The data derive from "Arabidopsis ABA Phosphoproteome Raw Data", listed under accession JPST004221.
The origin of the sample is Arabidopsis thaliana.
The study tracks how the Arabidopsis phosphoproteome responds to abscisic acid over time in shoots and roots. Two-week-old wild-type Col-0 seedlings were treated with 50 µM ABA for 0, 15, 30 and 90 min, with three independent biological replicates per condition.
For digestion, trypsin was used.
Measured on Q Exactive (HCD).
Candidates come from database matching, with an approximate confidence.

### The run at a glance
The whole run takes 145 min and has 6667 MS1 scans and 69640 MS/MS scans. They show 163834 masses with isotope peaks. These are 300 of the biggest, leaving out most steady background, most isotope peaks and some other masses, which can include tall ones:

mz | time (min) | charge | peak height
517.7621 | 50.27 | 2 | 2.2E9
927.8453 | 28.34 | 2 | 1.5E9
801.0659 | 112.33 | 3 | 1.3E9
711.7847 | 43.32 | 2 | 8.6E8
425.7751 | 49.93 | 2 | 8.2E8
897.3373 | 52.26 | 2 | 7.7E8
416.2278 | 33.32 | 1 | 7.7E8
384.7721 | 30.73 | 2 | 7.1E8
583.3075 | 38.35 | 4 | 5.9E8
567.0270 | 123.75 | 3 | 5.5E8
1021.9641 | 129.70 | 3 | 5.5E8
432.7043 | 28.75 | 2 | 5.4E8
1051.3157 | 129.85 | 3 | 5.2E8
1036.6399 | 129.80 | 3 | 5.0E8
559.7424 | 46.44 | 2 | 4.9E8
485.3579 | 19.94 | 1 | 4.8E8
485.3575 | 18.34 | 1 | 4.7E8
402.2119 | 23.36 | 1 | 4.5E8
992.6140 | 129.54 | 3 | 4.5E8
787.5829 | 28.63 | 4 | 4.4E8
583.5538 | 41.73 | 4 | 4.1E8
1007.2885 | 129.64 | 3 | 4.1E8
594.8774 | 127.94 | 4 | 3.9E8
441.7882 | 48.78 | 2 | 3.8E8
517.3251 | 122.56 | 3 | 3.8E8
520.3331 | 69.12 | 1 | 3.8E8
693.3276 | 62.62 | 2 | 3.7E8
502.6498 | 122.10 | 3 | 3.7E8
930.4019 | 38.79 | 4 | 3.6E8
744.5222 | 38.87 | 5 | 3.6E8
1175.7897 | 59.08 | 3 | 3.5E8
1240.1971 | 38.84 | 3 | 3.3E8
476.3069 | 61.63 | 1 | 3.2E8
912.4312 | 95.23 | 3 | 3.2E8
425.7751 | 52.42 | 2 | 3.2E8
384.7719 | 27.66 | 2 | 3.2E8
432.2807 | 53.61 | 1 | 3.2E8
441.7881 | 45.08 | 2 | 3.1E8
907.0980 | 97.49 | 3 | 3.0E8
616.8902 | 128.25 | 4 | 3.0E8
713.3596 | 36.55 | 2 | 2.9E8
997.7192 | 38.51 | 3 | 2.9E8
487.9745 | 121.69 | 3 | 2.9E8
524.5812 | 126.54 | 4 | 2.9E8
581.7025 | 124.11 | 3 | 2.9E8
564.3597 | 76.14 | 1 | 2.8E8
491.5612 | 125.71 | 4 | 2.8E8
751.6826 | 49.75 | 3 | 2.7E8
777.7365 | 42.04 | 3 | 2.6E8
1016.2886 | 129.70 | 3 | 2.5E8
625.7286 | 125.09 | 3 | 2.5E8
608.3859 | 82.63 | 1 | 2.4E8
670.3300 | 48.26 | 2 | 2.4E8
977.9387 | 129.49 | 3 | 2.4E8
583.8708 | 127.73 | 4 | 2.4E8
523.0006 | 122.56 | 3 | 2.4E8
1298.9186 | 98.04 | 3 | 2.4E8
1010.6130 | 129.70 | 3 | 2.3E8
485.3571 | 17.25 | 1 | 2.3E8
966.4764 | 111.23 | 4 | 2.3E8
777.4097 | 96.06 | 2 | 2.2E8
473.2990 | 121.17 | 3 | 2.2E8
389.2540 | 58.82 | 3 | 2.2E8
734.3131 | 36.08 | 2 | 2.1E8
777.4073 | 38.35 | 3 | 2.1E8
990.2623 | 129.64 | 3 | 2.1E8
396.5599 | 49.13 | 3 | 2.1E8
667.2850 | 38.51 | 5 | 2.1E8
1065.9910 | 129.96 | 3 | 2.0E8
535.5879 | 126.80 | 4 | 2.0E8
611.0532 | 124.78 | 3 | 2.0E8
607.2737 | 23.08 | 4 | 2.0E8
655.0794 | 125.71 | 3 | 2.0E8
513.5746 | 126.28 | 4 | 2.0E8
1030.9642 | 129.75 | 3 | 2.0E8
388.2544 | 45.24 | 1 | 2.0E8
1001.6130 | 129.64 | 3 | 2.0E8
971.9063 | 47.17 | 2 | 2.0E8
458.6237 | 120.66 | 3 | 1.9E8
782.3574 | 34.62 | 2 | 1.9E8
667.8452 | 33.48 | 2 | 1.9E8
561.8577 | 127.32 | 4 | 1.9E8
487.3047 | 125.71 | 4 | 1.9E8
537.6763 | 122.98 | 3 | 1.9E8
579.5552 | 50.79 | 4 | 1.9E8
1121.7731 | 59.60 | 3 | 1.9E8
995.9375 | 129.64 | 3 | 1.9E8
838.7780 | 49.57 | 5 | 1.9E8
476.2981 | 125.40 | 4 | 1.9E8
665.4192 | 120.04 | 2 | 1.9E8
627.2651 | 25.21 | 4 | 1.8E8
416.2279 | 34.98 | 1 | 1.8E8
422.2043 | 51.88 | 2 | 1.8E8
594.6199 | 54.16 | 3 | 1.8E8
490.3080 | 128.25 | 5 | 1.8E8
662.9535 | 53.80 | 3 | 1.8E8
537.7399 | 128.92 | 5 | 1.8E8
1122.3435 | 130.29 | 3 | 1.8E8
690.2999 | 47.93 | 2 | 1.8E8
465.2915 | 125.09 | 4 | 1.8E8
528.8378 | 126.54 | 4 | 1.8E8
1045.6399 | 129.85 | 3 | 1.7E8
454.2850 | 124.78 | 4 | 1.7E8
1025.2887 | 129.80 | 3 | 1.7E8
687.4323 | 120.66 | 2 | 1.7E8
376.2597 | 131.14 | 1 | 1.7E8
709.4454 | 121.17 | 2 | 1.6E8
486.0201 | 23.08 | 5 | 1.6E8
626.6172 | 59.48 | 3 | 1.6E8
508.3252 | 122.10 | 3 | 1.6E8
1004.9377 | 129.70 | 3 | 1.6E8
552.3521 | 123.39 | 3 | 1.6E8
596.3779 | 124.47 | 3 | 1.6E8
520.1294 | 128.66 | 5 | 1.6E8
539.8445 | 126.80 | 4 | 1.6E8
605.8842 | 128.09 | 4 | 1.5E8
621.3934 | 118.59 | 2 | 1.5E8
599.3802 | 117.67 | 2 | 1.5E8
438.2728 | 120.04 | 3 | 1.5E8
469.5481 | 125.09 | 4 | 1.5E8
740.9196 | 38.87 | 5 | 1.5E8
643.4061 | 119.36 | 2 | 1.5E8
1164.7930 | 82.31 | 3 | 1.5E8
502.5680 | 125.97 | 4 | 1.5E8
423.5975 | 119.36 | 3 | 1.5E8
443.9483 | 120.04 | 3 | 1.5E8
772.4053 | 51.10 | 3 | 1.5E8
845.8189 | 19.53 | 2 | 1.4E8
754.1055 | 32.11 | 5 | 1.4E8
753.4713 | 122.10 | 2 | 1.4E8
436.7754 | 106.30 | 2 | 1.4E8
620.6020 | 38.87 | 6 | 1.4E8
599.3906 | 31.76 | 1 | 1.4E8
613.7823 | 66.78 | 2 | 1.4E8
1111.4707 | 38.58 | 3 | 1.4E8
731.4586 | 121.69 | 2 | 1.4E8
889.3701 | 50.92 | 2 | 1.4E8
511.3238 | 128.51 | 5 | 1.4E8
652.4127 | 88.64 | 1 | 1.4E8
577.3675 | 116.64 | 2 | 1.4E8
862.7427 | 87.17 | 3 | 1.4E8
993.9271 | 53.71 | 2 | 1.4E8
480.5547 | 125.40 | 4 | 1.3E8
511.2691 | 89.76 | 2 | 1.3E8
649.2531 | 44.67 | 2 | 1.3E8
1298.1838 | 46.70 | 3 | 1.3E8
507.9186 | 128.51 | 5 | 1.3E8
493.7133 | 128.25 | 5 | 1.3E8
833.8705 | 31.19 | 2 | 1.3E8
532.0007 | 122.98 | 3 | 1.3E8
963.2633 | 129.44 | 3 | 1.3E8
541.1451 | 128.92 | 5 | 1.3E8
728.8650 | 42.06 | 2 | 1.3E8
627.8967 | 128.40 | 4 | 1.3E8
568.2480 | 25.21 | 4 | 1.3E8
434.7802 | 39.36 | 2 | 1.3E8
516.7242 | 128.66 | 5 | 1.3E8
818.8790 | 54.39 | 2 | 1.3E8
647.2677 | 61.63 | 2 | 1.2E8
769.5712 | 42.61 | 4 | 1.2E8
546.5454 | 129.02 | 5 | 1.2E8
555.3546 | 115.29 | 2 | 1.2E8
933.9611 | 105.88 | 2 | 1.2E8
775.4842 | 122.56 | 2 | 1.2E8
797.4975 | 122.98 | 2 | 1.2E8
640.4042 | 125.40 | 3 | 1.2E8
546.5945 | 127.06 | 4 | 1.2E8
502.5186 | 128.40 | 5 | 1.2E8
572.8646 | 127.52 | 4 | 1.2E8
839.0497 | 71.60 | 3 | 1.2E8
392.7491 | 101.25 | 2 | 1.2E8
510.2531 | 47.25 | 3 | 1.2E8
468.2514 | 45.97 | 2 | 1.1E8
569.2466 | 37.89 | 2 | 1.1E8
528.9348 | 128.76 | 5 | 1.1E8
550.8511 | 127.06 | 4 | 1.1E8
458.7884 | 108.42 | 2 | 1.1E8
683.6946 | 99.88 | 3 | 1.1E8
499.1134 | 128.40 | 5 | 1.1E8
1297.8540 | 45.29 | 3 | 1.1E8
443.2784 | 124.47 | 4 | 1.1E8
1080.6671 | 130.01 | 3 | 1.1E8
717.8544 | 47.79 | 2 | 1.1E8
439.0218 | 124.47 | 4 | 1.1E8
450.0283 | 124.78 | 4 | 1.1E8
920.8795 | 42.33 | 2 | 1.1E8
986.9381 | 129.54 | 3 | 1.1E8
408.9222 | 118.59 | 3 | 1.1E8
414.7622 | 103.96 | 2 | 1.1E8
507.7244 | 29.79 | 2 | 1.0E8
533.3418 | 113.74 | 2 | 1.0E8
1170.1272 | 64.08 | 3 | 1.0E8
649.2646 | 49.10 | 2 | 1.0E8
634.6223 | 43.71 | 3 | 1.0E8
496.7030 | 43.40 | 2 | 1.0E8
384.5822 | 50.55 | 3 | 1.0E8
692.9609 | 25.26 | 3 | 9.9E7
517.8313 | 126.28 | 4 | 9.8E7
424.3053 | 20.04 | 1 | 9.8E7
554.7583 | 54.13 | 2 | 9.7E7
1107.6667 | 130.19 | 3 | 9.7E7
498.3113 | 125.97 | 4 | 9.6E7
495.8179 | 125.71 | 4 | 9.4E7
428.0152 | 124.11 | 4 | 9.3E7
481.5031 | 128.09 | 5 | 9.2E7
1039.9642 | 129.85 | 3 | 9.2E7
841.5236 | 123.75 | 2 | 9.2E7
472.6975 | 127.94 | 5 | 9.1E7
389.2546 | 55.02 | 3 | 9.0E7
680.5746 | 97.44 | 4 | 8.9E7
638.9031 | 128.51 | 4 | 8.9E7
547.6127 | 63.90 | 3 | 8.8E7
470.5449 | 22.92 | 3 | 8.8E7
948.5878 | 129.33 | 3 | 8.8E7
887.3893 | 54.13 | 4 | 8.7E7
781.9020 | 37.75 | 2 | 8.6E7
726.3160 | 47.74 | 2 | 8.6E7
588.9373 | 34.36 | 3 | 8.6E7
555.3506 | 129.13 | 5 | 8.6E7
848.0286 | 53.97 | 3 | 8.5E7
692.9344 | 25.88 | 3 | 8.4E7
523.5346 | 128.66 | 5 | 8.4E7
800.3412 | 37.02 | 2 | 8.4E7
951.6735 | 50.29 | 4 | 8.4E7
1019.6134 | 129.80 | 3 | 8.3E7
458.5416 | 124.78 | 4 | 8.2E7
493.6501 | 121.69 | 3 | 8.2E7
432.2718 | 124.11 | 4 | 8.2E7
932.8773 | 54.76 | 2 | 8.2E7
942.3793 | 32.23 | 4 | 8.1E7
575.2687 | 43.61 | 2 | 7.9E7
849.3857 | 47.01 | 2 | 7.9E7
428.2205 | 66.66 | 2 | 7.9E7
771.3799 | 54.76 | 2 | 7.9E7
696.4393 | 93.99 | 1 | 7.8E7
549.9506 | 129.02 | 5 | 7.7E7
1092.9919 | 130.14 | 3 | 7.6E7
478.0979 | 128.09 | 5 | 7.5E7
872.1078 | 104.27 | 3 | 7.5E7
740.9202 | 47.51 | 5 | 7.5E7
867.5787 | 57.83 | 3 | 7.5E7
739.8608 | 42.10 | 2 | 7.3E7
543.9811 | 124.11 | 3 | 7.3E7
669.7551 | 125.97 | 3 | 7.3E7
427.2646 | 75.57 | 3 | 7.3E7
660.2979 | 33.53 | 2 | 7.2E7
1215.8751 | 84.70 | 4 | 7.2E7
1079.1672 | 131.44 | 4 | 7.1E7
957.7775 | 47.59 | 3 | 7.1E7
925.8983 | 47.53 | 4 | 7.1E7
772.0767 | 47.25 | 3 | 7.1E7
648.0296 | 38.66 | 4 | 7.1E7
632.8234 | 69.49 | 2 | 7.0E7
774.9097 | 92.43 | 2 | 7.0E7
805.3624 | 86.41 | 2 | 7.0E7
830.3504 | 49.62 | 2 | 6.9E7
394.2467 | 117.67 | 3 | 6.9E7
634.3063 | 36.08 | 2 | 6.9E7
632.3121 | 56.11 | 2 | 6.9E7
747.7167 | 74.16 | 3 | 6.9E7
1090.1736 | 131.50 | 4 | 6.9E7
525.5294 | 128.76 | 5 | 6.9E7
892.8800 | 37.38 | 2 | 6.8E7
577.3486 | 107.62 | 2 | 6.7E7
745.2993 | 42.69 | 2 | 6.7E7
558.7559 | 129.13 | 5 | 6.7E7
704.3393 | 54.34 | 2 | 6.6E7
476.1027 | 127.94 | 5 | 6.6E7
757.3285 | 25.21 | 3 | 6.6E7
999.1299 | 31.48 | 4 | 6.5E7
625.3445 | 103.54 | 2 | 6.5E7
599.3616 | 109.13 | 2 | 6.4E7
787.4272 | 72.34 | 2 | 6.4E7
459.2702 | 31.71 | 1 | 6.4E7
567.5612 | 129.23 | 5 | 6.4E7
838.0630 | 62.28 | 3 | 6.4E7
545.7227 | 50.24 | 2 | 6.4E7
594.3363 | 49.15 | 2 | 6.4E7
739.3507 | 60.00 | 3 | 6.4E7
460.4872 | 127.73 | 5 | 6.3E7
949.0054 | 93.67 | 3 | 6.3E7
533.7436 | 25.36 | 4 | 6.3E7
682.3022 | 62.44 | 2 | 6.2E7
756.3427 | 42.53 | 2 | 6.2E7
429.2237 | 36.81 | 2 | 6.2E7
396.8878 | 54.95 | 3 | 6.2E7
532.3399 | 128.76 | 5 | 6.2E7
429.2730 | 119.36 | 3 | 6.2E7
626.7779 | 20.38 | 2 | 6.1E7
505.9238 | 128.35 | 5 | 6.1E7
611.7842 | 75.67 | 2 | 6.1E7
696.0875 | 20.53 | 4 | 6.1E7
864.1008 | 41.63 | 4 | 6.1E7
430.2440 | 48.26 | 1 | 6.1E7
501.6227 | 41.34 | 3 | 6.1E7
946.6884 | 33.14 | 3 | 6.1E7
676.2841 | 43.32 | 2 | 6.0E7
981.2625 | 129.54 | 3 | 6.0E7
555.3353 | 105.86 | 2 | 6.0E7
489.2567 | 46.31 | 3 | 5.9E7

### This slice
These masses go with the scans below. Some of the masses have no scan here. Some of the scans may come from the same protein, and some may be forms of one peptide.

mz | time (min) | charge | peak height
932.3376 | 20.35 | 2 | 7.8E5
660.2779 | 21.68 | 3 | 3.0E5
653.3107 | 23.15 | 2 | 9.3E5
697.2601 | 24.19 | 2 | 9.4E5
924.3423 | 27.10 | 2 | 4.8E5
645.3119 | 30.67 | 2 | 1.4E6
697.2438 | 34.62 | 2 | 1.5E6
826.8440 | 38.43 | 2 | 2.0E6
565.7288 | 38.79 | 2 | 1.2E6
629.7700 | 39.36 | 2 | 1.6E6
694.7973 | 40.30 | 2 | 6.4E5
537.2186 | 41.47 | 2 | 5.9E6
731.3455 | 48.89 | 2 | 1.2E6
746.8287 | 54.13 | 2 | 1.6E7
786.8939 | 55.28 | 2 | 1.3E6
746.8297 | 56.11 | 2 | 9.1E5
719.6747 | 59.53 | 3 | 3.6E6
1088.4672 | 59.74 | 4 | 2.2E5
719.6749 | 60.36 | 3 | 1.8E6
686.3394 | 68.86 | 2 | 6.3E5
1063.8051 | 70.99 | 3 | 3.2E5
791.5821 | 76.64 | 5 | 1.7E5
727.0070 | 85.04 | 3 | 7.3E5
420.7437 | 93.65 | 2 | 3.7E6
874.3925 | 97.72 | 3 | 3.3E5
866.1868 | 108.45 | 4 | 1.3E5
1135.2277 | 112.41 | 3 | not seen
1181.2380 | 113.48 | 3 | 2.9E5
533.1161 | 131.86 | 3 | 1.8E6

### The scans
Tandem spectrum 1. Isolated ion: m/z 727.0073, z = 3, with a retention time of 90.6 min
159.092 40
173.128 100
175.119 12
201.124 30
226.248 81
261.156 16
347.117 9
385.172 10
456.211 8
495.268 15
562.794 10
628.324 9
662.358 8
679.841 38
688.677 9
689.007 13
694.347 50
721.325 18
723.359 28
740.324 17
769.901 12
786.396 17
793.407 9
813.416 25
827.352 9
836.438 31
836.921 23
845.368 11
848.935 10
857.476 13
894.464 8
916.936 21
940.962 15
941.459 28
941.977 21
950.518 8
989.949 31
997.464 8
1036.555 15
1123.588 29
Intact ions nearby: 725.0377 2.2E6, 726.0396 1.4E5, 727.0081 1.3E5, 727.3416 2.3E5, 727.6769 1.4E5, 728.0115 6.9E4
ID: SIS(ph)DASSQSLSSILNNPHGGK (confidence 99%)
Labelled peaks:
173.128 → a2
694.347 → precursor-H3PO4+++
989.949 → y19++
836.438 → y8
201.124 → b2
1123.588 → y11
941.459 → y19-H3PO4++ 13C
723.359 → y7
813.416 → y16++
721.325 → precursor-NH3+++
261.156 → y3
1036.555 → y10
940.962 → y19-H3PO4++
495.268 → y5
769.901 → y15++
845.368 → b9-H3PO4
385.172 → b4-H3PO4
848.935 → y17++
456.211 → b5-H3PO4
662.358 → y13++

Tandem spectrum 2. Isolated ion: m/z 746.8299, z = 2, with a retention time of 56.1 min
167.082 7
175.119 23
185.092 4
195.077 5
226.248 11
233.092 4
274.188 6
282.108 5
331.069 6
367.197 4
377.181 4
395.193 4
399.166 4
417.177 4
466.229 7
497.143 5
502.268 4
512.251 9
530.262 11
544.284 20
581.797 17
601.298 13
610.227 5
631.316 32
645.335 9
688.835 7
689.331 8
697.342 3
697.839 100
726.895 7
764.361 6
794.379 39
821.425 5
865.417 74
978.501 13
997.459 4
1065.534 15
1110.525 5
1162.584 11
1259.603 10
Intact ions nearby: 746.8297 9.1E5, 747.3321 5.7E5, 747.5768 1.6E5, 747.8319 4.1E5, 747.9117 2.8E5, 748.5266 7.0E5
ID: YS(ph)PSIAYSPSNAR (confidence 99%)
Labelled peaks:
697.839 → precursor-H3PO4++
865.417 → y8
794.379 → y7
631.316 → y6
175.119 → y1
544.284 → y5
581.797 → y11++
1065.534 → y10
978.501 → y9
601.298 → b6-H3PO4
1162.584 → y11
530.262 → b5-H3PO4
167.082 → internal PS-H2O
764.361 → b7-H3PO4
331.069 → b2
610.227 → b5-H2O
497.143 → b4-H2O
417.177 → b4-H3PO4
185.092 → internal PS
233.092 → b2-H3PO4

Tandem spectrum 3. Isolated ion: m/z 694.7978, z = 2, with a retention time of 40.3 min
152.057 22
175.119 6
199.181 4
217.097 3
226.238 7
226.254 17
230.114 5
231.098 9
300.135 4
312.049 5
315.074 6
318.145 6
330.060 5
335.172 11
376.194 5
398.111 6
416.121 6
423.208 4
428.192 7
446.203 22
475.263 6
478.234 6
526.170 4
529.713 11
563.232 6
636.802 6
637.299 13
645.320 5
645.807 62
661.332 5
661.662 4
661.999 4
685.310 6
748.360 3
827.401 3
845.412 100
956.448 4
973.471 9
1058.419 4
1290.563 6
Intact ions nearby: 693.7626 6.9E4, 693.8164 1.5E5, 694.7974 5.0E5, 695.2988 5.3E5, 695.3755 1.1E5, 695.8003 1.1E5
ID: S(ph)FTQPTGDVSGGR (confidence 99%)
Labelled peaks:
845.412 → y9
645.807 → precursor-H3PO4++
446.203 → b4-H3PO4
973.471 → y10
315.074 → b2
478.234 → y10-H2O++
318.145 → b3-H3PO4
475.263 → y5
175.119 → y1
416.121 → b3
398.111 → b3-H2O
230.114 → internal TQ
376.194 → y4
956.448 → y10-NH3
526.170 → b4-H2O
423.208 → y9++
748.360 → y8
217.097 → b2-H3PO4
827.401 → y9-H2O

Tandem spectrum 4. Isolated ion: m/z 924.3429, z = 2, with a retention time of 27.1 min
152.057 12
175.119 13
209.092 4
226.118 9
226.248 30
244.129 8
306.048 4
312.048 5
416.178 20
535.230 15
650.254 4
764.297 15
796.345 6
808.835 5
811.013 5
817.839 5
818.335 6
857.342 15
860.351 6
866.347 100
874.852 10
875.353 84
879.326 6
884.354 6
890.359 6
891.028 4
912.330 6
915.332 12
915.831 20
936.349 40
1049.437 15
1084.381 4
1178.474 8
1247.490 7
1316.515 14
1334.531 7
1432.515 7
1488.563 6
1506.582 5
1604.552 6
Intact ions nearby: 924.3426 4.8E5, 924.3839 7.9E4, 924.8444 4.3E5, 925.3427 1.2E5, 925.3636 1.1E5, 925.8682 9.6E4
ID: DKGDSS(ph)EIGDNDMNDR (confidence 75%); else DKGDS(ph)SEIGDNDMNDR (confidence 25%)
The site of the modification is ambiguous.
Labelled peaks for the leading candidate:
875.353 → precursor-H3PO4++
936.349 → y8
915.831 → precursor-NH3++
416.178 → b4
535.230 → y4
764.297 → y6
1049.437 → y9
175.119 → y1
915.332 → precursor-H2O++
226.118 → b2-H2O
244.129 → b2
1178.474 → y10
1334.531 → y12-H3PO4
1432.515 → y12
1247.490 → y11-H3PO4
1604.552 → y14
912.330 → b8
818.335 → y15-H3PO4++ 13C
879.326 → y7
1506.582 → y14-H3PO4
817.839 → y15-H3PO4++
1084.381 → b10
650.254 → y5

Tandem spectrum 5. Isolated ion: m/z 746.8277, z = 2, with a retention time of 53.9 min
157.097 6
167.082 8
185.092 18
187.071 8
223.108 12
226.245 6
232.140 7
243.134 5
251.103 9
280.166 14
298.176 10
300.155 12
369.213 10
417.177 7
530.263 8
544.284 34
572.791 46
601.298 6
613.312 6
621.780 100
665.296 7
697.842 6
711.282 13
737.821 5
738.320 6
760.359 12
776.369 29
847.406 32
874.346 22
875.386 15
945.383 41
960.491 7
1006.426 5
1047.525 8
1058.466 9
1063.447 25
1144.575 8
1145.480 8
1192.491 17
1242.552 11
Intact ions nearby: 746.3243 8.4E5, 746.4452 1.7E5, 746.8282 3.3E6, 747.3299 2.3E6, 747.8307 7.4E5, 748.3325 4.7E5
ID: YSPSIAYS(ph)PSNAR (confidence 98%)
Labelled peaks:
621.780 → y11++
572.791 → y11-H3PO4++
945.383 → y8
544.284 → y5
847.406 → y8-H3PO4
776.369 → y7-H3PO4
874.346 → y7
185.092 → internal SP
280.166 → internal PSI-H2O
711.282 → y6
223.108 → a2
1242.552 → y11
298.176 → internal PSI
369.213 → internal PSIA
1058.466 → y9
251.103 → b2
530.263 → b5-H2O
167.082 → internal SP-H2O
1047.525 → y10-H3PO4
1144.575 → y11-H3PO4
665.296 → y12++
960.491 → y9-H3PO4
417.177 → b4-H2O
601.298 → b6-H2O
738.320 → precursor-NH3++
697.842 → precursor-H3PO4++
157.097 → internal SP-CO
737.821 → precursor-H2O++

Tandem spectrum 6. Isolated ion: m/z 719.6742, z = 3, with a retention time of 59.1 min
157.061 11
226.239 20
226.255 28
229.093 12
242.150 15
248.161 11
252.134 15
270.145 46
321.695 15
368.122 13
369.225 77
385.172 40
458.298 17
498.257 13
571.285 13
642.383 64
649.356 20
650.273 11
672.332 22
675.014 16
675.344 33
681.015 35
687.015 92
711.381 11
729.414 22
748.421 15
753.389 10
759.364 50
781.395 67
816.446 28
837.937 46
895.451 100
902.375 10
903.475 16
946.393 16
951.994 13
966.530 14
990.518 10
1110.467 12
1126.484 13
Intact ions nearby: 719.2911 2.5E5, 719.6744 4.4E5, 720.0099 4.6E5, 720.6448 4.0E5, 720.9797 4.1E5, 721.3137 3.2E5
ID: S(ph)SLDLGRPSSSSSSSPSPLTK (confidence 60%); else SS(ph)LDLGRPSSSSSSSPSPLTK (confidence 40%)
The site of the modification is ambiguous.
Labelled peaks for the leading candidate:
895.451 → y18++
687.015 → precursor-H3PO4+++
781.395 → y16++
642.383 → y6
837.937 → y17++
270.145 → b3-H3PO4
385.172 → b4-H3PO4
816.446 → y8
729.414 → y7
458.298 → y4
903.475 → y9
321.695 → y6++
498.257 → b5-H3PO4
368.122 → b3
951.994 → y19++
711.381 → b7-H3PO4
248.161 → y2
157.061 → b2-H3PO4
990.518 → y10

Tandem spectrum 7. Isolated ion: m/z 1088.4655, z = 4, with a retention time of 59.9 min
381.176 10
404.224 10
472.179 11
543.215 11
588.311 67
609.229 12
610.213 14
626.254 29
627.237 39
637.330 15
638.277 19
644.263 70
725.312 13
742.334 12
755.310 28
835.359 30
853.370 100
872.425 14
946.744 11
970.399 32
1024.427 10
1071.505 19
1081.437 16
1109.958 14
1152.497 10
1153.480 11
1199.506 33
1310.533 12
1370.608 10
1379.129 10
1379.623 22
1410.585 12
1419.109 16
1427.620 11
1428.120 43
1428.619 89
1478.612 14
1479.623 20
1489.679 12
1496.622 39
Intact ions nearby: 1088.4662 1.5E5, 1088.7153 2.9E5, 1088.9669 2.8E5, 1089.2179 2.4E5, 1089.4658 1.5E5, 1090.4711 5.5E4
ID: NNQDATPPGEEQSQPPNQSIGNGGDDFQTQTQSQS(ph)PSQTR (confidence 90%)
Labelled peaks:
1428.619 → y12
644.263 → b6
588.311 → y5
1428.120 → y26++
1496.622 → b14
627.237 → b6-NH3
1199.506 → y10
970.399 → y8
626.254 → b6-H2O
755.310 → y6
1379.623 → y26-H3PO4++ 13C
1479.623 → b14-H2O 13C
638.277 → internal PPGEEQ
1419.109 → y26-H2O++
1081.437 → y19++
637.330 → internal PPNQSI
872.425 → y8-H3PO4
1109.958 → y20++
1478.612 → b14-H2O
1310.533 → y11-NH3
1410.585 → y12-H2O
472.179 → b4
1153.480 → b11
543.215 → b5
1024.427 → b10
1379.129 → y26-H3PO4++
381.176 → internal PPGE
404.224 → y3

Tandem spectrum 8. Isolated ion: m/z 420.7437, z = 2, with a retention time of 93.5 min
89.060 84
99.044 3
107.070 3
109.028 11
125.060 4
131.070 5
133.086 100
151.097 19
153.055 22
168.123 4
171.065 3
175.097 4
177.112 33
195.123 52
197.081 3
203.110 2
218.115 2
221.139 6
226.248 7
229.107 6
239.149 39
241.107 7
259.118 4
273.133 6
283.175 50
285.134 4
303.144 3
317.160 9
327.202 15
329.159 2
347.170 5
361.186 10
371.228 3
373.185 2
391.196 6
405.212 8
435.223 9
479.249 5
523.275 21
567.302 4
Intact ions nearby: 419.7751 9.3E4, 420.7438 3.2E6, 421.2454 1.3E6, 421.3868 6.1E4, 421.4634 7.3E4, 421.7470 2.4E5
ID: no peptide assigned

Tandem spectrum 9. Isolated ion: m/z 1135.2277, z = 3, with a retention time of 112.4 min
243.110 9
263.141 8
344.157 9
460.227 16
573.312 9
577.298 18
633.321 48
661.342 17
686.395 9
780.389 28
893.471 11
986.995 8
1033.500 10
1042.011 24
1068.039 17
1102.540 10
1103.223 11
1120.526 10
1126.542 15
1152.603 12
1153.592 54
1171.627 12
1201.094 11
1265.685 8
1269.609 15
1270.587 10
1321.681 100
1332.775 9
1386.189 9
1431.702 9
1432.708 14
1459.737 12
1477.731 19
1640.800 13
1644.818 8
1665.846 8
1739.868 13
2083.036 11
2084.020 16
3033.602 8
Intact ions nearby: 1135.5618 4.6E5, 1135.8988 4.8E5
ID: GSSDFVGIIHYTTVYVTNQPAPYIFPSSTNK (confidence 90%)
Labelled peaks:
1321.681 → y12
1153.592 → y10
633.321 → y6
780.389 → y7
1042.011 → b19++
1477.731 → b14
577.298 → y10++
661.342 → y12++
1432.708 → y13-NH3
1640.800 → b15
1739.868 → b16
1459.737 → b14-H2O
893.471 → y8
1033.500 → b19-NH3++
344.157 → internal TNQ
1386.189 → b25++
243.110 → internal NQ
263.141 → internal VY

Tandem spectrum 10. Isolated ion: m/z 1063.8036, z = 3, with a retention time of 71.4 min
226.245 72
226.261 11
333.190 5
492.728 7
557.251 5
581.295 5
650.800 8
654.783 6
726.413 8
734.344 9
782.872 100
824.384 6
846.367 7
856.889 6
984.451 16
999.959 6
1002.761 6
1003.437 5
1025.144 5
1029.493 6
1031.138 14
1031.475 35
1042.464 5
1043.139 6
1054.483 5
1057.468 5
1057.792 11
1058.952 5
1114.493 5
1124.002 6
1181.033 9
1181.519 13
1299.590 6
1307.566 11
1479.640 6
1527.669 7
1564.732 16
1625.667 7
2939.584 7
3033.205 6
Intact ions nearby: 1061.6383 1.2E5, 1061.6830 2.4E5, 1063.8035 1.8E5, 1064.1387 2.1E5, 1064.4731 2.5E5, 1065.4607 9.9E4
ID: LAYS(ph)QSVNTM(ox)SSLM(ox)PPASVEPTHESGGSGR (confidence 55%); else LAYSQS(ph)VNTM(ox)SSLM(ox)PPASVEPTHESGGSGR (confidence 30%)
The site of the modification is ambiguous.
Labelled peaks for the leading candidate:
782.872 → y16++
1031.475 → precursor-H3PO4+++ 13C
1564.732 → y16
984.451 → y10
1031.138 → precursor-H3PO4+++
1057.792 → precursor-H2O+++
734.344 → y15++
1181.033 → y23++
492.728 → y10++
1527.669 → b14-H3PO4
1625.667 → b14
1299.590 → y13
1479.640 → b28++
999.959 → y20++
1124.002 → y22++
581.295 → internal PPASVE
1042.464 → precursor-CH4SO+++
557.251 → y11++

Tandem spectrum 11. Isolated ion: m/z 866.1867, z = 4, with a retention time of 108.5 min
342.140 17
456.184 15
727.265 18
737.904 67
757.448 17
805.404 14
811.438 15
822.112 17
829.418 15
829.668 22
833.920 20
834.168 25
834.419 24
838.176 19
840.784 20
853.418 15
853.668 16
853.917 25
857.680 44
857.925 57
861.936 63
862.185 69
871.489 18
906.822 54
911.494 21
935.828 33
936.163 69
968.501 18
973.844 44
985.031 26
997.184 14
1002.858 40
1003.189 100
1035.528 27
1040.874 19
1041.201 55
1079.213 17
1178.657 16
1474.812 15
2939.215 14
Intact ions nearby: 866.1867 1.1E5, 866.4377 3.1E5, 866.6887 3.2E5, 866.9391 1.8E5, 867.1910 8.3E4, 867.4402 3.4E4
ID: (ac)-ANNNSNSPTGPHFLFVTFPAQGHINPSLELAK (confidence 90%)
Labelled peaks:
1003.189 → y28+++ 13C
862.185 → precursor-NH3++++ 13C
936.163 → y26+++ 13C
737.904 → y14++
861.936 → precursor-NH3++++
1041.201 → y29+++ 13C
906.822 → y25+++
973.844 → y27+++
1002.858 → y28+++
935.828 → y26+++
985.031 → y18++
911.494 → y17++
840.784 → y23+++
1040.874 → y29+++
871.489 → y8
727.265 → b7-NH3
342.140 → b3
757.448 → y7
1178.657 → y11
811.438 → y15++
1474.812 → y14
456.184 → b4

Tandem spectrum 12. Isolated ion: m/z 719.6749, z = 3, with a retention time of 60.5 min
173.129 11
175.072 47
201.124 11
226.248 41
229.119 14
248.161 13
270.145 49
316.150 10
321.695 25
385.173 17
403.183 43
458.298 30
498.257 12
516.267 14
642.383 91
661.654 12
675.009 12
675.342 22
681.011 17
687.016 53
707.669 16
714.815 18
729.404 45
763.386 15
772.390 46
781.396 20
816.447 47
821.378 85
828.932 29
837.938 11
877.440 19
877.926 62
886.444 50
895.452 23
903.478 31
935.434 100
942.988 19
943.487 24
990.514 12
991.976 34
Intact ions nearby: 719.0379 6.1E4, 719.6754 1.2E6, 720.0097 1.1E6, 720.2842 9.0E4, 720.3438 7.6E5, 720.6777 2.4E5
ID: SSLDLGRPS(ph)SSSSSSPSPLTK (confidence 45%); else SSLDLGRPSS(ph)SSSSSPSPLTK (confidence 30%); else SSLDLGRPSSS(ph)SSSSPSPLTK (confidence 20%)
The site of the modification is ambiguous.
Labelled peaks for the leading candidate:
935.434 → y18++
642.383 → y6
821.378 → y16++
877.926 → y17++
687.016 → precursor-H3PO4+++
886.444 → y9-NH3
270.145 → b3-H2O
175.072 → b2
816.447 → y8
772.390 → y16-H3PO4++
403.183 → b4
991.976 → y19++
903.478 → y9
458.298 → y4
828.932 → y17-H3PO4++
321.695 → y6++
943.487 → y19-H3PO4++ 13C
942.988 → y19-H3PO4++
385.173 → b4-H2O
229.119 → internal LD
516.267 → b5
248.161 → y2
990.514 → y10
661.654 → y19+++
498.257 → b5-H2O
201.124 → internal SL
173.129 → internal SL-CO
316.150 → internal SLD

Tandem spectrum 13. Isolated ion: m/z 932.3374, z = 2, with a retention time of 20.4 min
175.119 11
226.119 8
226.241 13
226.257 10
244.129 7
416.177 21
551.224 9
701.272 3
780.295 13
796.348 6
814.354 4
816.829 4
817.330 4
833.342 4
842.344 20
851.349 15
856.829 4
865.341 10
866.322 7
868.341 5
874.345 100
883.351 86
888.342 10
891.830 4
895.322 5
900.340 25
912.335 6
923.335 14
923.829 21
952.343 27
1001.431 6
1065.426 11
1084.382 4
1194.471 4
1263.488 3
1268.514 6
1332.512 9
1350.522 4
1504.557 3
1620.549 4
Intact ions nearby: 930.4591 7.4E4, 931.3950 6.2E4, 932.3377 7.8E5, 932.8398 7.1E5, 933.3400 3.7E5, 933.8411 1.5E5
ID: DKGDSS(ph)EIGDNDM(ox)NDR (confidence 75%); else DKGDS(ph)SEIGDNDM(ox)NDR (confidence 25%)
The site of the modification is ambiguous.
Labelled peaks for the leading candidate:
883.351 → precursor-H3PO4++
952.343 → y8
900.340 → precursor-CH4SO++
923.829 → precursor-NH3++
416.177 → b4
923.335 → precursor-H2O++
780.295 → y6
1065.426 → y9
175.119 → y1
888.342 → y8-CH4SO
551.224 → y4
226.119 → b2-H2O
244.129 → b2
912.335 → b8
1001.431 → y9-CH4SO
895.322 → y7
1084.382 → b10
814.354 → b8-H3PO4
1194.471 → y10
1620.549 → y14
1350.522 → y12-H3PO4
1263.488 → y11-H3PO4
701.272 → b7-H3PO4

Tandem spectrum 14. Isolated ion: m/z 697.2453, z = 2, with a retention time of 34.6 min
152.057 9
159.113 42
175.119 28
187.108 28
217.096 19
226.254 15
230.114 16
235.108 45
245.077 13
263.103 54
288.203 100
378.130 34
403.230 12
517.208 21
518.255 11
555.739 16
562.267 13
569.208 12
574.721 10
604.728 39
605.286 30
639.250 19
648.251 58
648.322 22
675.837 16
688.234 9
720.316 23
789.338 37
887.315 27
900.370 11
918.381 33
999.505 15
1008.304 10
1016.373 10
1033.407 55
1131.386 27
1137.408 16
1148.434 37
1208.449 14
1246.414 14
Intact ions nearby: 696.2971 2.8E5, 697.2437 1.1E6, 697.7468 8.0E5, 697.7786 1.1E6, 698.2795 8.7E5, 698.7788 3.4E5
ID: FDDES(ph)DSDDIR (confidence 99%)
Labelled peaks:
288.203 → y2
648.251 → precursor-H3PO4++
1033.407 → y9-H3PO4
263.103 → b2
235.108 → a2
789.338 → y7-H3PO4
1148.434 → y10-H3PO4
378.130 → b3
918.381 → y8-H3PO4
605.286 → y5
175.119 → y1
1131.386 → y9
887.315 → y7
720.316 → y6
517.208 → y9-H3PO4++
1246.414 → y10
245.077 → internal DE
403.230 → y3
518.255 → y4
574.721 → y10-H3PO4++
1008.304 → b9-H3PO4
688.234 → precursor-H2O++

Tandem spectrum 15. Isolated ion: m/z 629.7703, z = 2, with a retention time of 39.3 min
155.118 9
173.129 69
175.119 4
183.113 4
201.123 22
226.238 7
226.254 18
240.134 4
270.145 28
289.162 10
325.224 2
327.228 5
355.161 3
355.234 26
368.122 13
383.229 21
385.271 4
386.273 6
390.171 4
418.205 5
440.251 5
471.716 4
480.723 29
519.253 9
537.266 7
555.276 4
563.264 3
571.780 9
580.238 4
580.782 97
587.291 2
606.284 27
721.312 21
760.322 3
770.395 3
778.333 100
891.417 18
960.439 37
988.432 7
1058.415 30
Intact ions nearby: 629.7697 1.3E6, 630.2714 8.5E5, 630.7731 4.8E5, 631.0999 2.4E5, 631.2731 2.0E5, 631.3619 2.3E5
ID: SIS(ph)LGDSTENR (confidence 99%)
Labelled peaks:
778.333 → y7
580.782 → precursor-H3PO4++
173.129 → a2
960.439 → y9-H3PO4
1058.415 → y9
480.723 → y9-H3PO4++
270.145 → b3-H3PO4
606.284 → y5
201.123 → b2
383.229 → b4-H3PO4
721.312 → y6
891.417 → y8
368.122 → b3
289.162 → y2
519.253 → y4
537.266 → y10-H3PO4++
440.251 → b5-H3PO4
418.205 → y3
183.113 → b2-H2O
175.119 → y1
555.276 → b6-H3PO4
760.322 → y7-H2O

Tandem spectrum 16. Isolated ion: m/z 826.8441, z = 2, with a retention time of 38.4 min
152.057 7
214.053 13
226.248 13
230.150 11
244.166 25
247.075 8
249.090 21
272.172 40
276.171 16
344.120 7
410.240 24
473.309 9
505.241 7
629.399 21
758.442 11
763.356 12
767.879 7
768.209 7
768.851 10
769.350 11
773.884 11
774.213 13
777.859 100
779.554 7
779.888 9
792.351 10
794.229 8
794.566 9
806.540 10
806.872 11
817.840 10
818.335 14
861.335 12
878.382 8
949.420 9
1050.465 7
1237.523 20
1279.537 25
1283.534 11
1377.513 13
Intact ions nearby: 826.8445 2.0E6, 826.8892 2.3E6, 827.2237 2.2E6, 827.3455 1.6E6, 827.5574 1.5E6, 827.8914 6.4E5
ID: FKNDTADGYAMS(ph)PR (confidence 90%)
Labelled peaks:
777.859 → precursor-H3PO4++
272.172 → y2
1279.537 → y12-H3PO4
276.171 → b2
818.335 → precursor-NH3++
1377.513 → y12
861.335 → y7
763.356 → y7-H3PO4
1283.534 → b12-H3PO4
817.840 → precursor-H2O++
792.351 → b7
949.420 → y9-H3PO4
878.382 → y8-H3PO4
1050.465 → y10-H3PO4
505.241 → b4

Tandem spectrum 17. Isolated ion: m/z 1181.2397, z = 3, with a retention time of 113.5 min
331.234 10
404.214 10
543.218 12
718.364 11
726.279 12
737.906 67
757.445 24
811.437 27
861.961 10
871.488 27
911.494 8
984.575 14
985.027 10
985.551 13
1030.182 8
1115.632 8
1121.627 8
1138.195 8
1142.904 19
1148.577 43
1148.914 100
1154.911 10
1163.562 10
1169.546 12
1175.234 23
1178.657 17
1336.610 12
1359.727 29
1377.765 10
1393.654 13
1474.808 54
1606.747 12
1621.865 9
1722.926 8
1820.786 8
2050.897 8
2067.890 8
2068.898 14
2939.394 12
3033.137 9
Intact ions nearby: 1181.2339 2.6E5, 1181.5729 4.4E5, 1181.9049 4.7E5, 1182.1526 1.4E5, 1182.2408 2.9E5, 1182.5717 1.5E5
Against scan 11, this peptide measures about 79.98 Da heavier. The peaks in common include scan 11's y7, y8, y11, y14, y14++, y15++, y17++ and y18++.
ID: (ac)-ANNNSNS(ph)PTGPHFLFVTFPAQGHINPSLELAK (confidence 85%)
Labelled peaks:
1148.914 → precursor-H3PO4+++ 13C
737.906 → y14++
1474.808 → y14
1148.577 → precursor-H3PO4+++
1359.727 → y25++
871.488 → y8
811.437 → y15++
757.445 → y7
1175.234 → precursor-H2O+++
1178.657 → y11
984.575 → y9
2068.898 → b18 13C
726.279 → b7-H3PO4
543.218 → b5
861.961 → y16++
985.027 → y18++
1377.765 → y13
331.234 → y3
1621.865 → y15
2050.897 → b18-NH3
2067.890 → b18
1722.926 → y16
911.494 → y17++
1121.627 → y10

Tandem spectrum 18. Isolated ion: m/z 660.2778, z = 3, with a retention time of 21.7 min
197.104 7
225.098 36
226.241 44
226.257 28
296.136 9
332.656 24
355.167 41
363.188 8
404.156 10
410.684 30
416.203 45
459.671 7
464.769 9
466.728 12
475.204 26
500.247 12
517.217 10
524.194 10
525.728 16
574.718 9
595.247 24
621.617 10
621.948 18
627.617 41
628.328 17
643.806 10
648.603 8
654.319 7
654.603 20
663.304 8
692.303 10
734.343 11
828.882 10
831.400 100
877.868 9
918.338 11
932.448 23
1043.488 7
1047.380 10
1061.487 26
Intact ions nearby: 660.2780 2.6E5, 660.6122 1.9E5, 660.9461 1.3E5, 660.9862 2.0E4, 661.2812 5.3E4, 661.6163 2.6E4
ID: SHATES(ph)PQETPAYHSEK (confidence 80%); else SHAT(ph)ESPQETPAYHSEK (confidence 20%)
The site of the modification is ambiguous.
Labelled peaks for the leading candidate:
831.400 → y7
416.203 → y7++
627.617 → precursor-H3PO4+++
225.098 → b2
410.684 → b8-H3PO4++
1061.487 → y9
475.204 → b9-H3PO4++
595.247 → b6-H3PO4
932.448 → y8
654.603 → precursor-NH3+++
525.728 → b10-H3PO4++
466.728 → y8++
500.247 → y4
734.343 → y6
918.338 → b8
524.194 → b9++
828.882 → y15-H3PO4++
692.303 → b7-H3PO4
643.806 → y11++
1047.380 → b9
574.718 → b10++
296.136 → b3
877.868 → y15++
663.304 → y5
363.188 → y3
1043.488 → y9-H2O
197.104 → a2
459.671 → b8++

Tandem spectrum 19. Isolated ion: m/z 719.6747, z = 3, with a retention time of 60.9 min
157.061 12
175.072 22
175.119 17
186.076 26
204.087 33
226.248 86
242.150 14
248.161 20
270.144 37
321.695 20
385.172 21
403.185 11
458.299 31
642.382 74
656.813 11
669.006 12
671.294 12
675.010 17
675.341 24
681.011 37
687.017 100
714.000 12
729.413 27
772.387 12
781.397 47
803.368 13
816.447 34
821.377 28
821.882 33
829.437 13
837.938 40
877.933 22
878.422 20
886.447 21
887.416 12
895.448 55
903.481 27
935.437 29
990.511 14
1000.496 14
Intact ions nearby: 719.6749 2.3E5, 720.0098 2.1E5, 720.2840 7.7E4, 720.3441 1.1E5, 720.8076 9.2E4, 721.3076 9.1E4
ID: SSLDLGRPSSS(ph)SSSSPSPLTK (confidence 40%); else SSLDLGRPS(ph)SSSSSSPSPLTK (confidence 30%); else SSLDLGRPSS(ph)SSSSSPSPLTK (confidence 20%)
The site of the modification is ambiguous.
Labelled peaks for the leading candidate:
687.017 → precursor-H3PO4+++
642.382 → y6
270.144 → b3-H2O
816.447 → y8
821.882 → y16++ 13C
458.299 → y4
935.437 → y18++
821.377 → y16++
729.413 → y7
903.481 → y9
175.072 → b2
886.447 → y9-NH3
385.172 → b4-H2O
321.695 → y6++
248.161 → y2
1000.496 → b10
990.511 → y10
157.061 → b2-H2O
772.387 → y16-H3PO4++
671.294 → b13++
714.000 → precursor-NH3+++
403.185 → b4

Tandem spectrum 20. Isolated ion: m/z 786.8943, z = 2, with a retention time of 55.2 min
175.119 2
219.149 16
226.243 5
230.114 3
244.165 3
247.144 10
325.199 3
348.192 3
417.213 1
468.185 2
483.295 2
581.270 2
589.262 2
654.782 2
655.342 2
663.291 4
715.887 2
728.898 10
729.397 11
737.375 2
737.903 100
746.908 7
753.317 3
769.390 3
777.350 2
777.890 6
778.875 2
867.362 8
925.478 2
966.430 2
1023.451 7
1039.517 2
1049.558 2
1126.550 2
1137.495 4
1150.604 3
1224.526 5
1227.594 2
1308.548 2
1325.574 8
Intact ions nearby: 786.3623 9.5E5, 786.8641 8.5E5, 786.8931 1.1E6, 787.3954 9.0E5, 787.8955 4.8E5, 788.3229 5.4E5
ID: RVS(ph)TGSASSLLGTTR (confidence 60%)
Labelled peaks:
737.903 → precursor-H3PO4++
777.890 → precursor-H2O++
325.199 → b3-H3PO4
1150.604 → y12
175.119 → y1
1049.558 → y11
417.213 → y4-NH3

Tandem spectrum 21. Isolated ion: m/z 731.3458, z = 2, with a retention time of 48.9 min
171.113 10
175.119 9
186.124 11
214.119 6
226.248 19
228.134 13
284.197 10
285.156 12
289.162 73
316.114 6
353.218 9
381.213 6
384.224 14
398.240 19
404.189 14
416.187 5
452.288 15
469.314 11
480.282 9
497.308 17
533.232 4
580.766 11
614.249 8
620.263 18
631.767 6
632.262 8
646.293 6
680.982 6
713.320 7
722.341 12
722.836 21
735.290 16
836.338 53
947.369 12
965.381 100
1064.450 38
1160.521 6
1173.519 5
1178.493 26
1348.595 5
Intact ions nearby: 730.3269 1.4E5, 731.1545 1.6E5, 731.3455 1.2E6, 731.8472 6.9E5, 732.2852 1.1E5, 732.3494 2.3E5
ID: LGLNVETDSEN(deam)NR (confidence 98%)
Labelled peaks:
965.381 → y8
289.162 → y2
836.338 → y7
1064.450 → y9
1178.493 → y10
722.836 → precursor-NH3++
398.240 → b4
620.263 → y5
497.308 → b5
735.290 → y6
384.224 → internal GLNV
404.189 → y3
228.134 → internal LN
722.341 → precursor-H2O++
947.369 → y8-H2O
285.156 → internal GLN
469.314 → a5
186.124 → internal NV-CO
171.113 → b2
284.197 → b3
480.282 → b5-NH3
175.119 → y1
214.119 → internal NV
381.213 → b4-NH3
646.293 → y11++
1348.595 → y12
1173.519 → b11
533.232 → y4

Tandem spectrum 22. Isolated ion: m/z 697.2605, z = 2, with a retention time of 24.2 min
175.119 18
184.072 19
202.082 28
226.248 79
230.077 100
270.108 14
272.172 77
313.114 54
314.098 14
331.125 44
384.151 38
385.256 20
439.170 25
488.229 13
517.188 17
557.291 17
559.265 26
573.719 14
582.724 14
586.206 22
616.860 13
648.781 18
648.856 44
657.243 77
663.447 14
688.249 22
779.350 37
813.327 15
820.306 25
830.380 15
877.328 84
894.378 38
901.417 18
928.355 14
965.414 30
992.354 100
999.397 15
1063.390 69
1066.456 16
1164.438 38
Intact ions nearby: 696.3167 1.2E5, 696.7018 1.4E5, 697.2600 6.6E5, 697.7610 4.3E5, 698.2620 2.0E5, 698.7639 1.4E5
ID: NDTADGYAM(ox)S(ph)PR (confidence 99%)
Labelled peaks:
230.077 → b2
992.354 → y8
877.328 → y7
657.243 → y5
272.172 → y2
1063.390 → y9
313.114 → b3-H2O
331.125 → b3
1164.438 → y10
894.378 → y8-H3PO4
384.151 → b4-H2O
779.350 → y7-H3PO4
965.414 → y9-H3PO4
202.082 → a2
559.265 → y5-H3PO4
439.170 → y3
820.306 → y6
688.249 → precursor-H2O++
586.206 → y4
175.119 → y1
517.188 → b5
1066.456 → y10-H3PO4
999.397 → y9-CH4SO
813.327 → y7-CH4SO
582.724 → y10++
928.355 → y8-CH4SO
573.719 → y10-H2O++
314.098 → b3-NH3
488.229 → y4-H3PO4

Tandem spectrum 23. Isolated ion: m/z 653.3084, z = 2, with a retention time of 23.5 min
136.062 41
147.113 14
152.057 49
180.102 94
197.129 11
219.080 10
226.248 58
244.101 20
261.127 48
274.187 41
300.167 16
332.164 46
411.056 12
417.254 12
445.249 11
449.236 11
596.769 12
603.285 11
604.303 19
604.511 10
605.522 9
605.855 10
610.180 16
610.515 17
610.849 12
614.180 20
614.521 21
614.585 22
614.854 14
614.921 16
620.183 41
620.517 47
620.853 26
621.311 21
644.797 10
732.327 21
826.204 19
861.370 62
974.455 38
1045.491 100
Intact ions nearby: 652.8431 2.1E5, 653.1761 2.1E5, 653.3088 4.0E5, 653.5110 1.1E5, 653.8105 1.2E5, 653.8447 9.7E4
ID: IM(ox)AIEENNNNK (confidence 99%)
Labelled peaks:
1045.491 → y9
861.370 → y7
261.127 → b2
332.164 → b3
974.455 → y8
732.327 → y6
621.311 → precursor-CH4SO++
147.113 → y1
596.769 → y10++
417.254 → a4
603.285 → y5
445.249 → b4
197.129 → b2-CH4SO
644.797 → precursor-NH3++

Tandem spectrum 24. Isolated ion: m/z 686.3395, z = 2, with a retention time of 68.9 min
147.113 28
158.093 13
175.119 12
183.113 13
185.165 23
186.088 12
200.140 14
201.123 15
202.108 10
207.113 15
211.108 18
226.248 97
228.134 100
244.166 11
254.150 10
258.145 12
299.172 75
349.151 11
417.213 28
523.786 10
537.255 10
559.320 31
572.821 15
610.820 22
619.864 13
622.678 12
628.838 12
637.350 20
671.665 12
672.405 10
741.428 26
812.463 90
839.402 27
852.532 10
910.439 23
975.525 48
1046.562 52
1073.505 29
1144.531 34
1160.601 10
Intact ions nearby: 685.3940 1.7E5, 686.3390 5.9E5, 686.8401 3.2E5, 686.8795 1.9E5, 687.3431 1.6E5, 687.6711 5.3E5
ID: INAYAS(ph)LGNLQK (confidence 99%)
Labelled peaks:
228.134 → b2
812.463 → y8-H3PO4
299.172 → b3
1046.562 → y10-H3PO4
975.525 → y9-H3PO4
1144.531 → y10
559.320 → y5
1073.505 → y9
147.113 → y1
839.402 → y7
741.428 → y7-H3PO4
910.439 → y8
637.350 → precursor-H3PO4++
211.108 → b2-NH3
200.140 → a2
158.093 → internal NA-CO
186.088 → internal NA
258.145 → y2-NH3
349.151 → internal NAY
672.405 → y6
1160.601 → y11-H3PO4
523.786 → y10-H3PO4++
537.255 → y9++

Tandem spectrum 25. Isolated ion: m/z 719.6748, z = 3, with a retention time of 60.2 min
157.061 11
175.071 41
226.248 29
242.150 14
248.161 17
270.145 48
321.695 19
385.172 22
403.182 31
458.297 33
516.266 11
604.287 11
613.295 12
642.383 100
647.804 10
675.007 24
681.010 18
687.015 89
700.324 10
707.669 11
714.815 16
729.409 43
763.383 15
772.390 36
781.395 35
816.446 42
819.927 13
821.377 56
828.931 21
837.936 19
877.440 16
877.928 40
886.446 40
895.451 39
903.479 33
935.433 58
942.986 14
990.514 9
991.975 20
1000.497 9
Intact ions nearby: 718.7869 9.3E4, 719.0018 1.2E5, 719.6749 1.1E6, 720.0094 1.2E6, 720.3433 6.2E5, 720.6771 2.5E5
ID: SSLDLGRPSSS(ph)SSSSPSPLTK (confidence 50%); else SSLDLGRPS(ph)SSSSSSPSPLTK (confidence 25%); else SSLDLGRPSS(ph)SSSSSPSPLTK (confidence 20%); else SSLDLGRPSSSS(ph)SSSPSPLTK (confidence 5%)
The site of the modification is ambiguous.
Labelled peaks for the leading candidate:
642.383 → y6
687.015 → precursor-H3PO4+++
935.433 → y18++
821.377 → y16++
270.145 → b3-H2O
729.409 → y7
816.446 → y8
175.071 → b2
877.928 → y17++
886.446 → y9-NH3
772.390 → y16-H3PO4++
903.479 → y9
458.297 → y4
403.182 → b4
385.172 → b4-H2O
828.931 → y17-H3PO4++
991.975 → y19++
321.695 → y6++
248.161 → y2
942.986 → y19-H3PO4++
157.061 → b2-H2O
516.266 → b5
990.514 → y10
1000.497 → b10

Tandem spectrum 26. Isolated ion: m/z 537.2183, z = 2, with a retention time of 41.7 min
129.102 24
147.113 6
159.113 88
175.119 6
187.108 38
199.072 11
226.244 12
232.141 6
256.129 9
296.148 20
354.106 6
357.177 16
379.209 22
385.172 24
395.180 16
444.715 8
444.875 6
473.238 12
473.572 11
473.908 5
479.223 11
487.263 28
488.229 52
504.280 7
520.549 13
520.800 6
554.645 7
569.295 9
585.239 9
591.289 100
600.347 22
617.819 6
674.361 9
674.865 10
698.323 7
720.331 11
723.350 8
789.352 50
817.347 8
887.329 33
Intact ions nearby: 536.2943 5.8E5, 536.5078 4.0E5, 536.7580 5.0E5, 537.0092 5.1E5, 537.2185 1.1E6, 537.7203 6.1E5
ID: SVS(ph)EPDFGR (confidence 99%)
Labelled peaks:
591.289 → y5
159.113 → a2
488.229 → precursor-H3PO4++
789.352 → y7-H3PO4
187.108 → b2
887.329 → y7
385.172 → b4-H3PO4
379.209 → y3
296.148 → y5++
395.180 → y7-H3PO4++
720.331 → y6
256.129 → b3-H3PO4
444.715 → y8-H3PO4++
232.141 → y2
175.119 → y1
354.106 → b3

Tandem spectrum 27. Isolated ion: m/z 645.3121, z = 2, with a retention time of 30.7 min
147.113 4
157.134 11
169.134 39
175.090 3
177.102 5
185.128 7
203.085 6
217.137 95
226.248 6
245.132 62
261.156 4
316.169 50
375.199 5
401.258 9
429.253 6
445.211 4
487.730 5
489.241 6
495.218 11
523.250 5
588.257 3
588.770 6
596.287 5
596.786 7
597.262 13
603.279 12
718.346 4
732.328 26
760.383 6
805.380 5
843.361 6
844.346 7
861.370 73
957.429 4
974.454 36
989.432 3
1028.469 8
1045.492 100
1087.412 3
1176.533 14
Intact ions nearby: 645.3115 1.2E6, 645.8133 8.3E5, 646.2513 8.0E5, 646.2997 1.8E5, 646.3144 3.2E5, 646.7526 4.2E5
Against scan 23, the neutral mass is about 15.99 Da lighter. Shared peaks include that scan's y1, y5, y6, y7, y8 and y9. Shifted by that mass, divided by the ion's charge: that scan's b2 to 245.132, b3 to 316.169, b4 to 429.253, y10++ to 588.770.
ID: IMAIEENNNNK (confidence 99%)
Labelled peaks:
1045.492 → y9
217.137 → a2
861.370 → y7
245.132 → b2
316.169 → b3
974.454 → y8
732.328 → y6
1176.533 → y10
603.279 → y5
157.134 → internal AI-CO
401.258 → a4
1028.469 → y9-NH3
844.346 → y7-NH3
185.128 → internal AI
429.253 → b4
203.085 → internal MA
588.770 → y10++
843.361 → y7-H2O
489.241 → y4
523.250 → y9++
375.199 → y3
487.730 → y8++
261.156 → y2
445.211 → internal MAIE
147.113 → y1
957.429 → y8-NH3
175.090 → internal MA-CO

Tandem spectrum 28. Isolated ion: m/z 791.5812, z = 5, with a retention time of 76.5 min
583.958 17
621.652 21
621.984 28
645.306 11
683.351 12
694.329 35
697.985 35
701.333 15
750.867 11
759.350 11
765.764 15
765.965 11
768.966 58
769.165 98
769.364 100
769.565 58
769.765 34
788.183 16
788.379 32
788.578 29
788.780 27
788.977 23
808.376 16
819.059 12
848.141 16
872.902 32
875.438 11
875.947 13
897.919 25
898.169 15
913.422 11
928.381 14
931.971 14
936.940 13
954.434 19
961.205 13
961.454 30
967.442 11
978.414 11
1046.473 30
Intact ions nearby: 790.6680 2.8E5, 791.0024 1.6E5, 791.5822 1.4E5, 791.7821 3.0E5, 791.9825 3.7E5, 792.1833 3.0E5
ID: IPGVTVTEVGYTHGISHNPSYEDVC(cam)TNTTNHAEVVR (confidence 60%)
Labelled peaks:
769.364 → y35^5 13C2
769.165 → y35^5 13C
768.966 → y35^5
769.565 → y35^5 13C3
697.985 → y18+++
872.902 → y15++
788.379 → precursor-NH3^5 13C
1046.473 → y18++
788.578 → precursor-NH3^5 13C2
621.984 → b18+++ 13C
788.780 → precursor-NH3^5 13C3
621.652 → b18+++
954.434 → y16++
788.183 → precursor-NH3^5
808.376 → y14++
701.333 → y12++
931.971 → b18++
750.867 → y13++

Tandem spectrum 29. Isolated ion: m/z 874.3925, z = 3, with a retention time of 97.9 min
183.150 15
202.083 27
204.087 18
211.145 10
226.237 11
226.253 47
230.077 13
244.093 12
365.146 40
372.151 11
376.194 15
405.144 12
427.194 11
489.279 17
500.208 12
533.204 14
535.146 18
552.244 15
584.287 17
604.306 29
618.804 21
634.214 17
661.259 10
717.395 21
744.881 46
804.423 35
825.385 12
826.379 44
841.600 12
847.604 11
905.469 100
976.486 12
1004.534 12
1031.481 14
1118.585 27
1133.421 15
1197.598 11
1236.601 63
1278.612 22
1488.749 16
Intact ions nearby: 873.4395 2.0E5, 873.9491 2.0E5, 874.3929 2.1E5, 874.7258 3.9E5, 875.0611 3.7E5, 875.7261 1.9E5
ID: DNPGC(triox)VQQDQPLC(cam)NVTSLDLSNR (confidence 85%)
Labelled peaks:
905.469 → y8
744.881 → y13++
804.423 → y7
604.306 → y5
1118.585 → y10
202.083 → a2
1278.612 → y11
717.395 → y6
535.146 → b5
634.214 → b6
489.279 → y4
584.287 → internal PLC(cam)NV
1488.749 → y13
1133.421 → b10
376.194 → y3
183.150 → internal PL-CO
533.204 → internal PGC(triox)VQ
230.077 → b2
1004.534 → y9
500.208 → internal QQDQ
405.144 → internal PGC(triox)V
244.093 → internal QD
372.151 → internal QQD
211.145 → internal PL
661.259 → internal PGC(triox)VQQ

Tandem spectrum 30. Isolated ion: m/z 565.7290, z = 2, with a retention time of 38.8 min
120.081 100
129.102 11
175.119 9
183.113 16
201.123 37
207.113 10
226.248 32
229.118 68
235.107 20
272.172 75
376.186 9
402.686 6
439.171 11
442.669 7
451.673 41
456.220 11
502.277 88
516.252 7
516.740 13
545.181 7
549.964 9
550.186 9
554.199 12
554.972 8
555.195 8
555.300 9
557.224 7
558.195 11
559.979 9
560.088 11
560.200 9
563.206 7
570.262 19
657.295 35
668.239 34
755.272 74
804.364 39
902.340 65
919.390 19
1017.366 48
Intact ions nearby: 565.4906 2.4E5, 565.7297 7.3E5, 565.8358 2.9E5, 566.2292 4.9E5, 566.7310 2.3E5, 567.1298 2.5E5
ID: LDFSNDS(ph)PR (confidence 99%)
Labelled peaks:
120.081 → imm(F)
272.172 → y2
755.272 → y6
229.118 → b2
902.340 → y7
1017.366 → y8
451.673 → y7++
804.364 → y7-H3PO4
201.123 → a2
657.295 → y6-H3PO4
668.239 → y5
235.107 → internal FS
919.390 → y8-H3PO4
570.262 → y5-H3PO4
516.740 → precursor-H3PO4++
554.199 → y4
439.171 → y3
456.220 → y4-H3PO4
207.113 → internal FS-CO
175.119 → y1
376.186 → b3
442.669 → y7-H2O++
402.686 → y7-H3PO4++

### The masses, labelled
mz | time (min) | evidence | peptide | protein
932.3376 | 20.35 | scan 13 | DKGDSS(ph)EIGDNDM(ox)NDR (site uncertain) | MYOB7
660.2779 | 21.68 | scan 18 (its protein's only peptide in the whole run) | SHATES(ph)PQETPAYHSEK (site uncertain) | SRFR1 (rests on one peptide)
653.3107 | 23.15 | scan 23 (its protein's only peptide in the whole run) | IM(ox)AIEENNNNK | glutamate-1-semialdehyde 2,1-aminomutase (A0A7G2ESI9) (rests on one peptide)
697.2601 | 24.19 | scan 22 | NDTADGYAM(ox)S(ph)PR | MYOB7
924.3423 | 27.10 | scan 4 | DKGDSS(ph)EIGDNDMNDR (site uncertain) | MYOB7
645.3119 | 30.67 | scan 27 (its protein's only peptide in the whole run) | IMAIEENNNNK | glutamate-1-semialdehyde 2,1-aminomutase (A0A7G2ESI9) (rests on one peptide)
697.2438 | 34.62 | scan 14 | FDDES(ph)DSDDIR | SEC16B
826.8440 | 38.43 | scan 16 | FKNDTADGYAMS(ph)PR | MYOB7
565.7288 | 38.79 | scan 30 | LDFSNDS(ph)PR | MYOB7
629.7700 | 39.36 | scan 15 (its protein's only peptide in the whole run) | SIS(ph)LGDSTENR | IPGA1 (rests on one peptide)
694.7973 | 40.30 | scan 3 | S(ph)FTQPTGDVSGGR | MYOB7
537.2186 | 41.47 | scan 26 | SVS(ph)EPDFGR | SEC16B
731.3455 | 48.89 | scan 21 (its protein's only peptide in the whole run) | LGLNVETDSEN(deam)NR | At2g45300 (rests on one peptide)
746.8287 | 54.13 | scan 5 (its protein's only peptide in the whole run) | YSPSIAYS(ph)PSNAR | NRPB1 (rests on one peptide)
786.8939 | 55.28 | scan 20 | RVS(ph)TGSASSLLGTTR (uncertain) | MYOB7, if the peptide is right
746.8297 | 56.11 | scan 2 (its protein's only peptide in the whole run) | YS(ph)PSIAYSPSNAR | NRPB1 (rests on one peptide)
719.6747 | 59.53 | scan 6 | S(ph)SLDLGRPSSSSSSSPSPLTK (site uncertain) | VPS54
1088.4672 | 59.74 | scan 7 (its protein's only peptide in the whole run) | NNQDATPPGEEQSQPPNQSIGNGGDDFQTQTQSQS(ph)PSQTR | NRPE1 (rests on one peptide)
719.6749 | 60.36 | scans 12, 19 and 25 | SSLDLGRPSSS(ph)SSSSPSPLTK (site uncertain) | VPS54
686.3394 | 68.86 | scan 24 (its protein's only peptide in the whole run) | INAYAS(ph)LGNLQK | At1g26460 (rests on one peptide)
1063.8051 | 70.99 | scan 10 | LAYS(ph)QSVNTM(ox)SSLM(ox)PPASVEPTHESGGSGR (site uncertain) | SEC16B
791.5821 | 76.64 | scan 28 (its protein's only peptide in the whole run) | IPGVTVTEVGYTHGISHNPSYEDVC(cam)TNTTNHAEVVR (uncertain) | MRSA2, if the peptide is right (rests on one peptide)
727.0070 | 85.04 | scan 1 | SIS(ph)DASSQSLSSILNNPHGGK | VPS54
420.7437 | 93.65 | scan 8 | unlabelled | -
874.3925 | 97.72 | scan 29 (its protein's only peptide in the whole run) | DNPGC(triox)VQQDQPLC(cam)NVTSLDLSNR | T5M16.14 (rests on one peptide)
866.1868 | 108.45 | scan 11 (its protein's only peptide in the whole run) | (ac)-ANNNSNSPTGPHFLFVTFPAQGHINPSLELAK | UGT75D1 (rests on one peptide)
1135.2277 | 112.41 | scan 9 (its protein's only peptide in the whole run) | GSSDFVGIIHYTTVYVTNQPAPYIFPSSTNK | BGLU8 (rests on one peptide)
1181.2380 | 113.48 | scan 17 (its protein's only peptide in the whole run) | (ac)-ANNNSNS(ph)PTGPHFLFVTFPAQGHINPSLELAK | UGT75D1 (rests on one peptide)
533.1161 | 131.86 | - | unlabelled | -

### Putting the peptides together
- Scans 1, 6, 12, 19 and 25: 2 peptides of Vacuolar protein sorting-associated protein 54, chloroplastic (VPS54, F4JT76). These scans cover residues 18-59 of its 1034 residues.
- Scans 3, 4, 13, 16, 22 and 30: 5 peptides of Myosin-binding protein 7 (MYOB7, Q9FG14). These scans cover residues 257-269, 307-315, 338-353 and 374-387 of its 518 residues. Scan 20 may belong here too.
- Scans 10, 14 and 26: 3 peptides of Protein transport protein SEC16B homolog (SEC16B, Q9FGK8). These scans cover residues 42-52, 1015-1044 and 1052-1060 of its 1361 residues.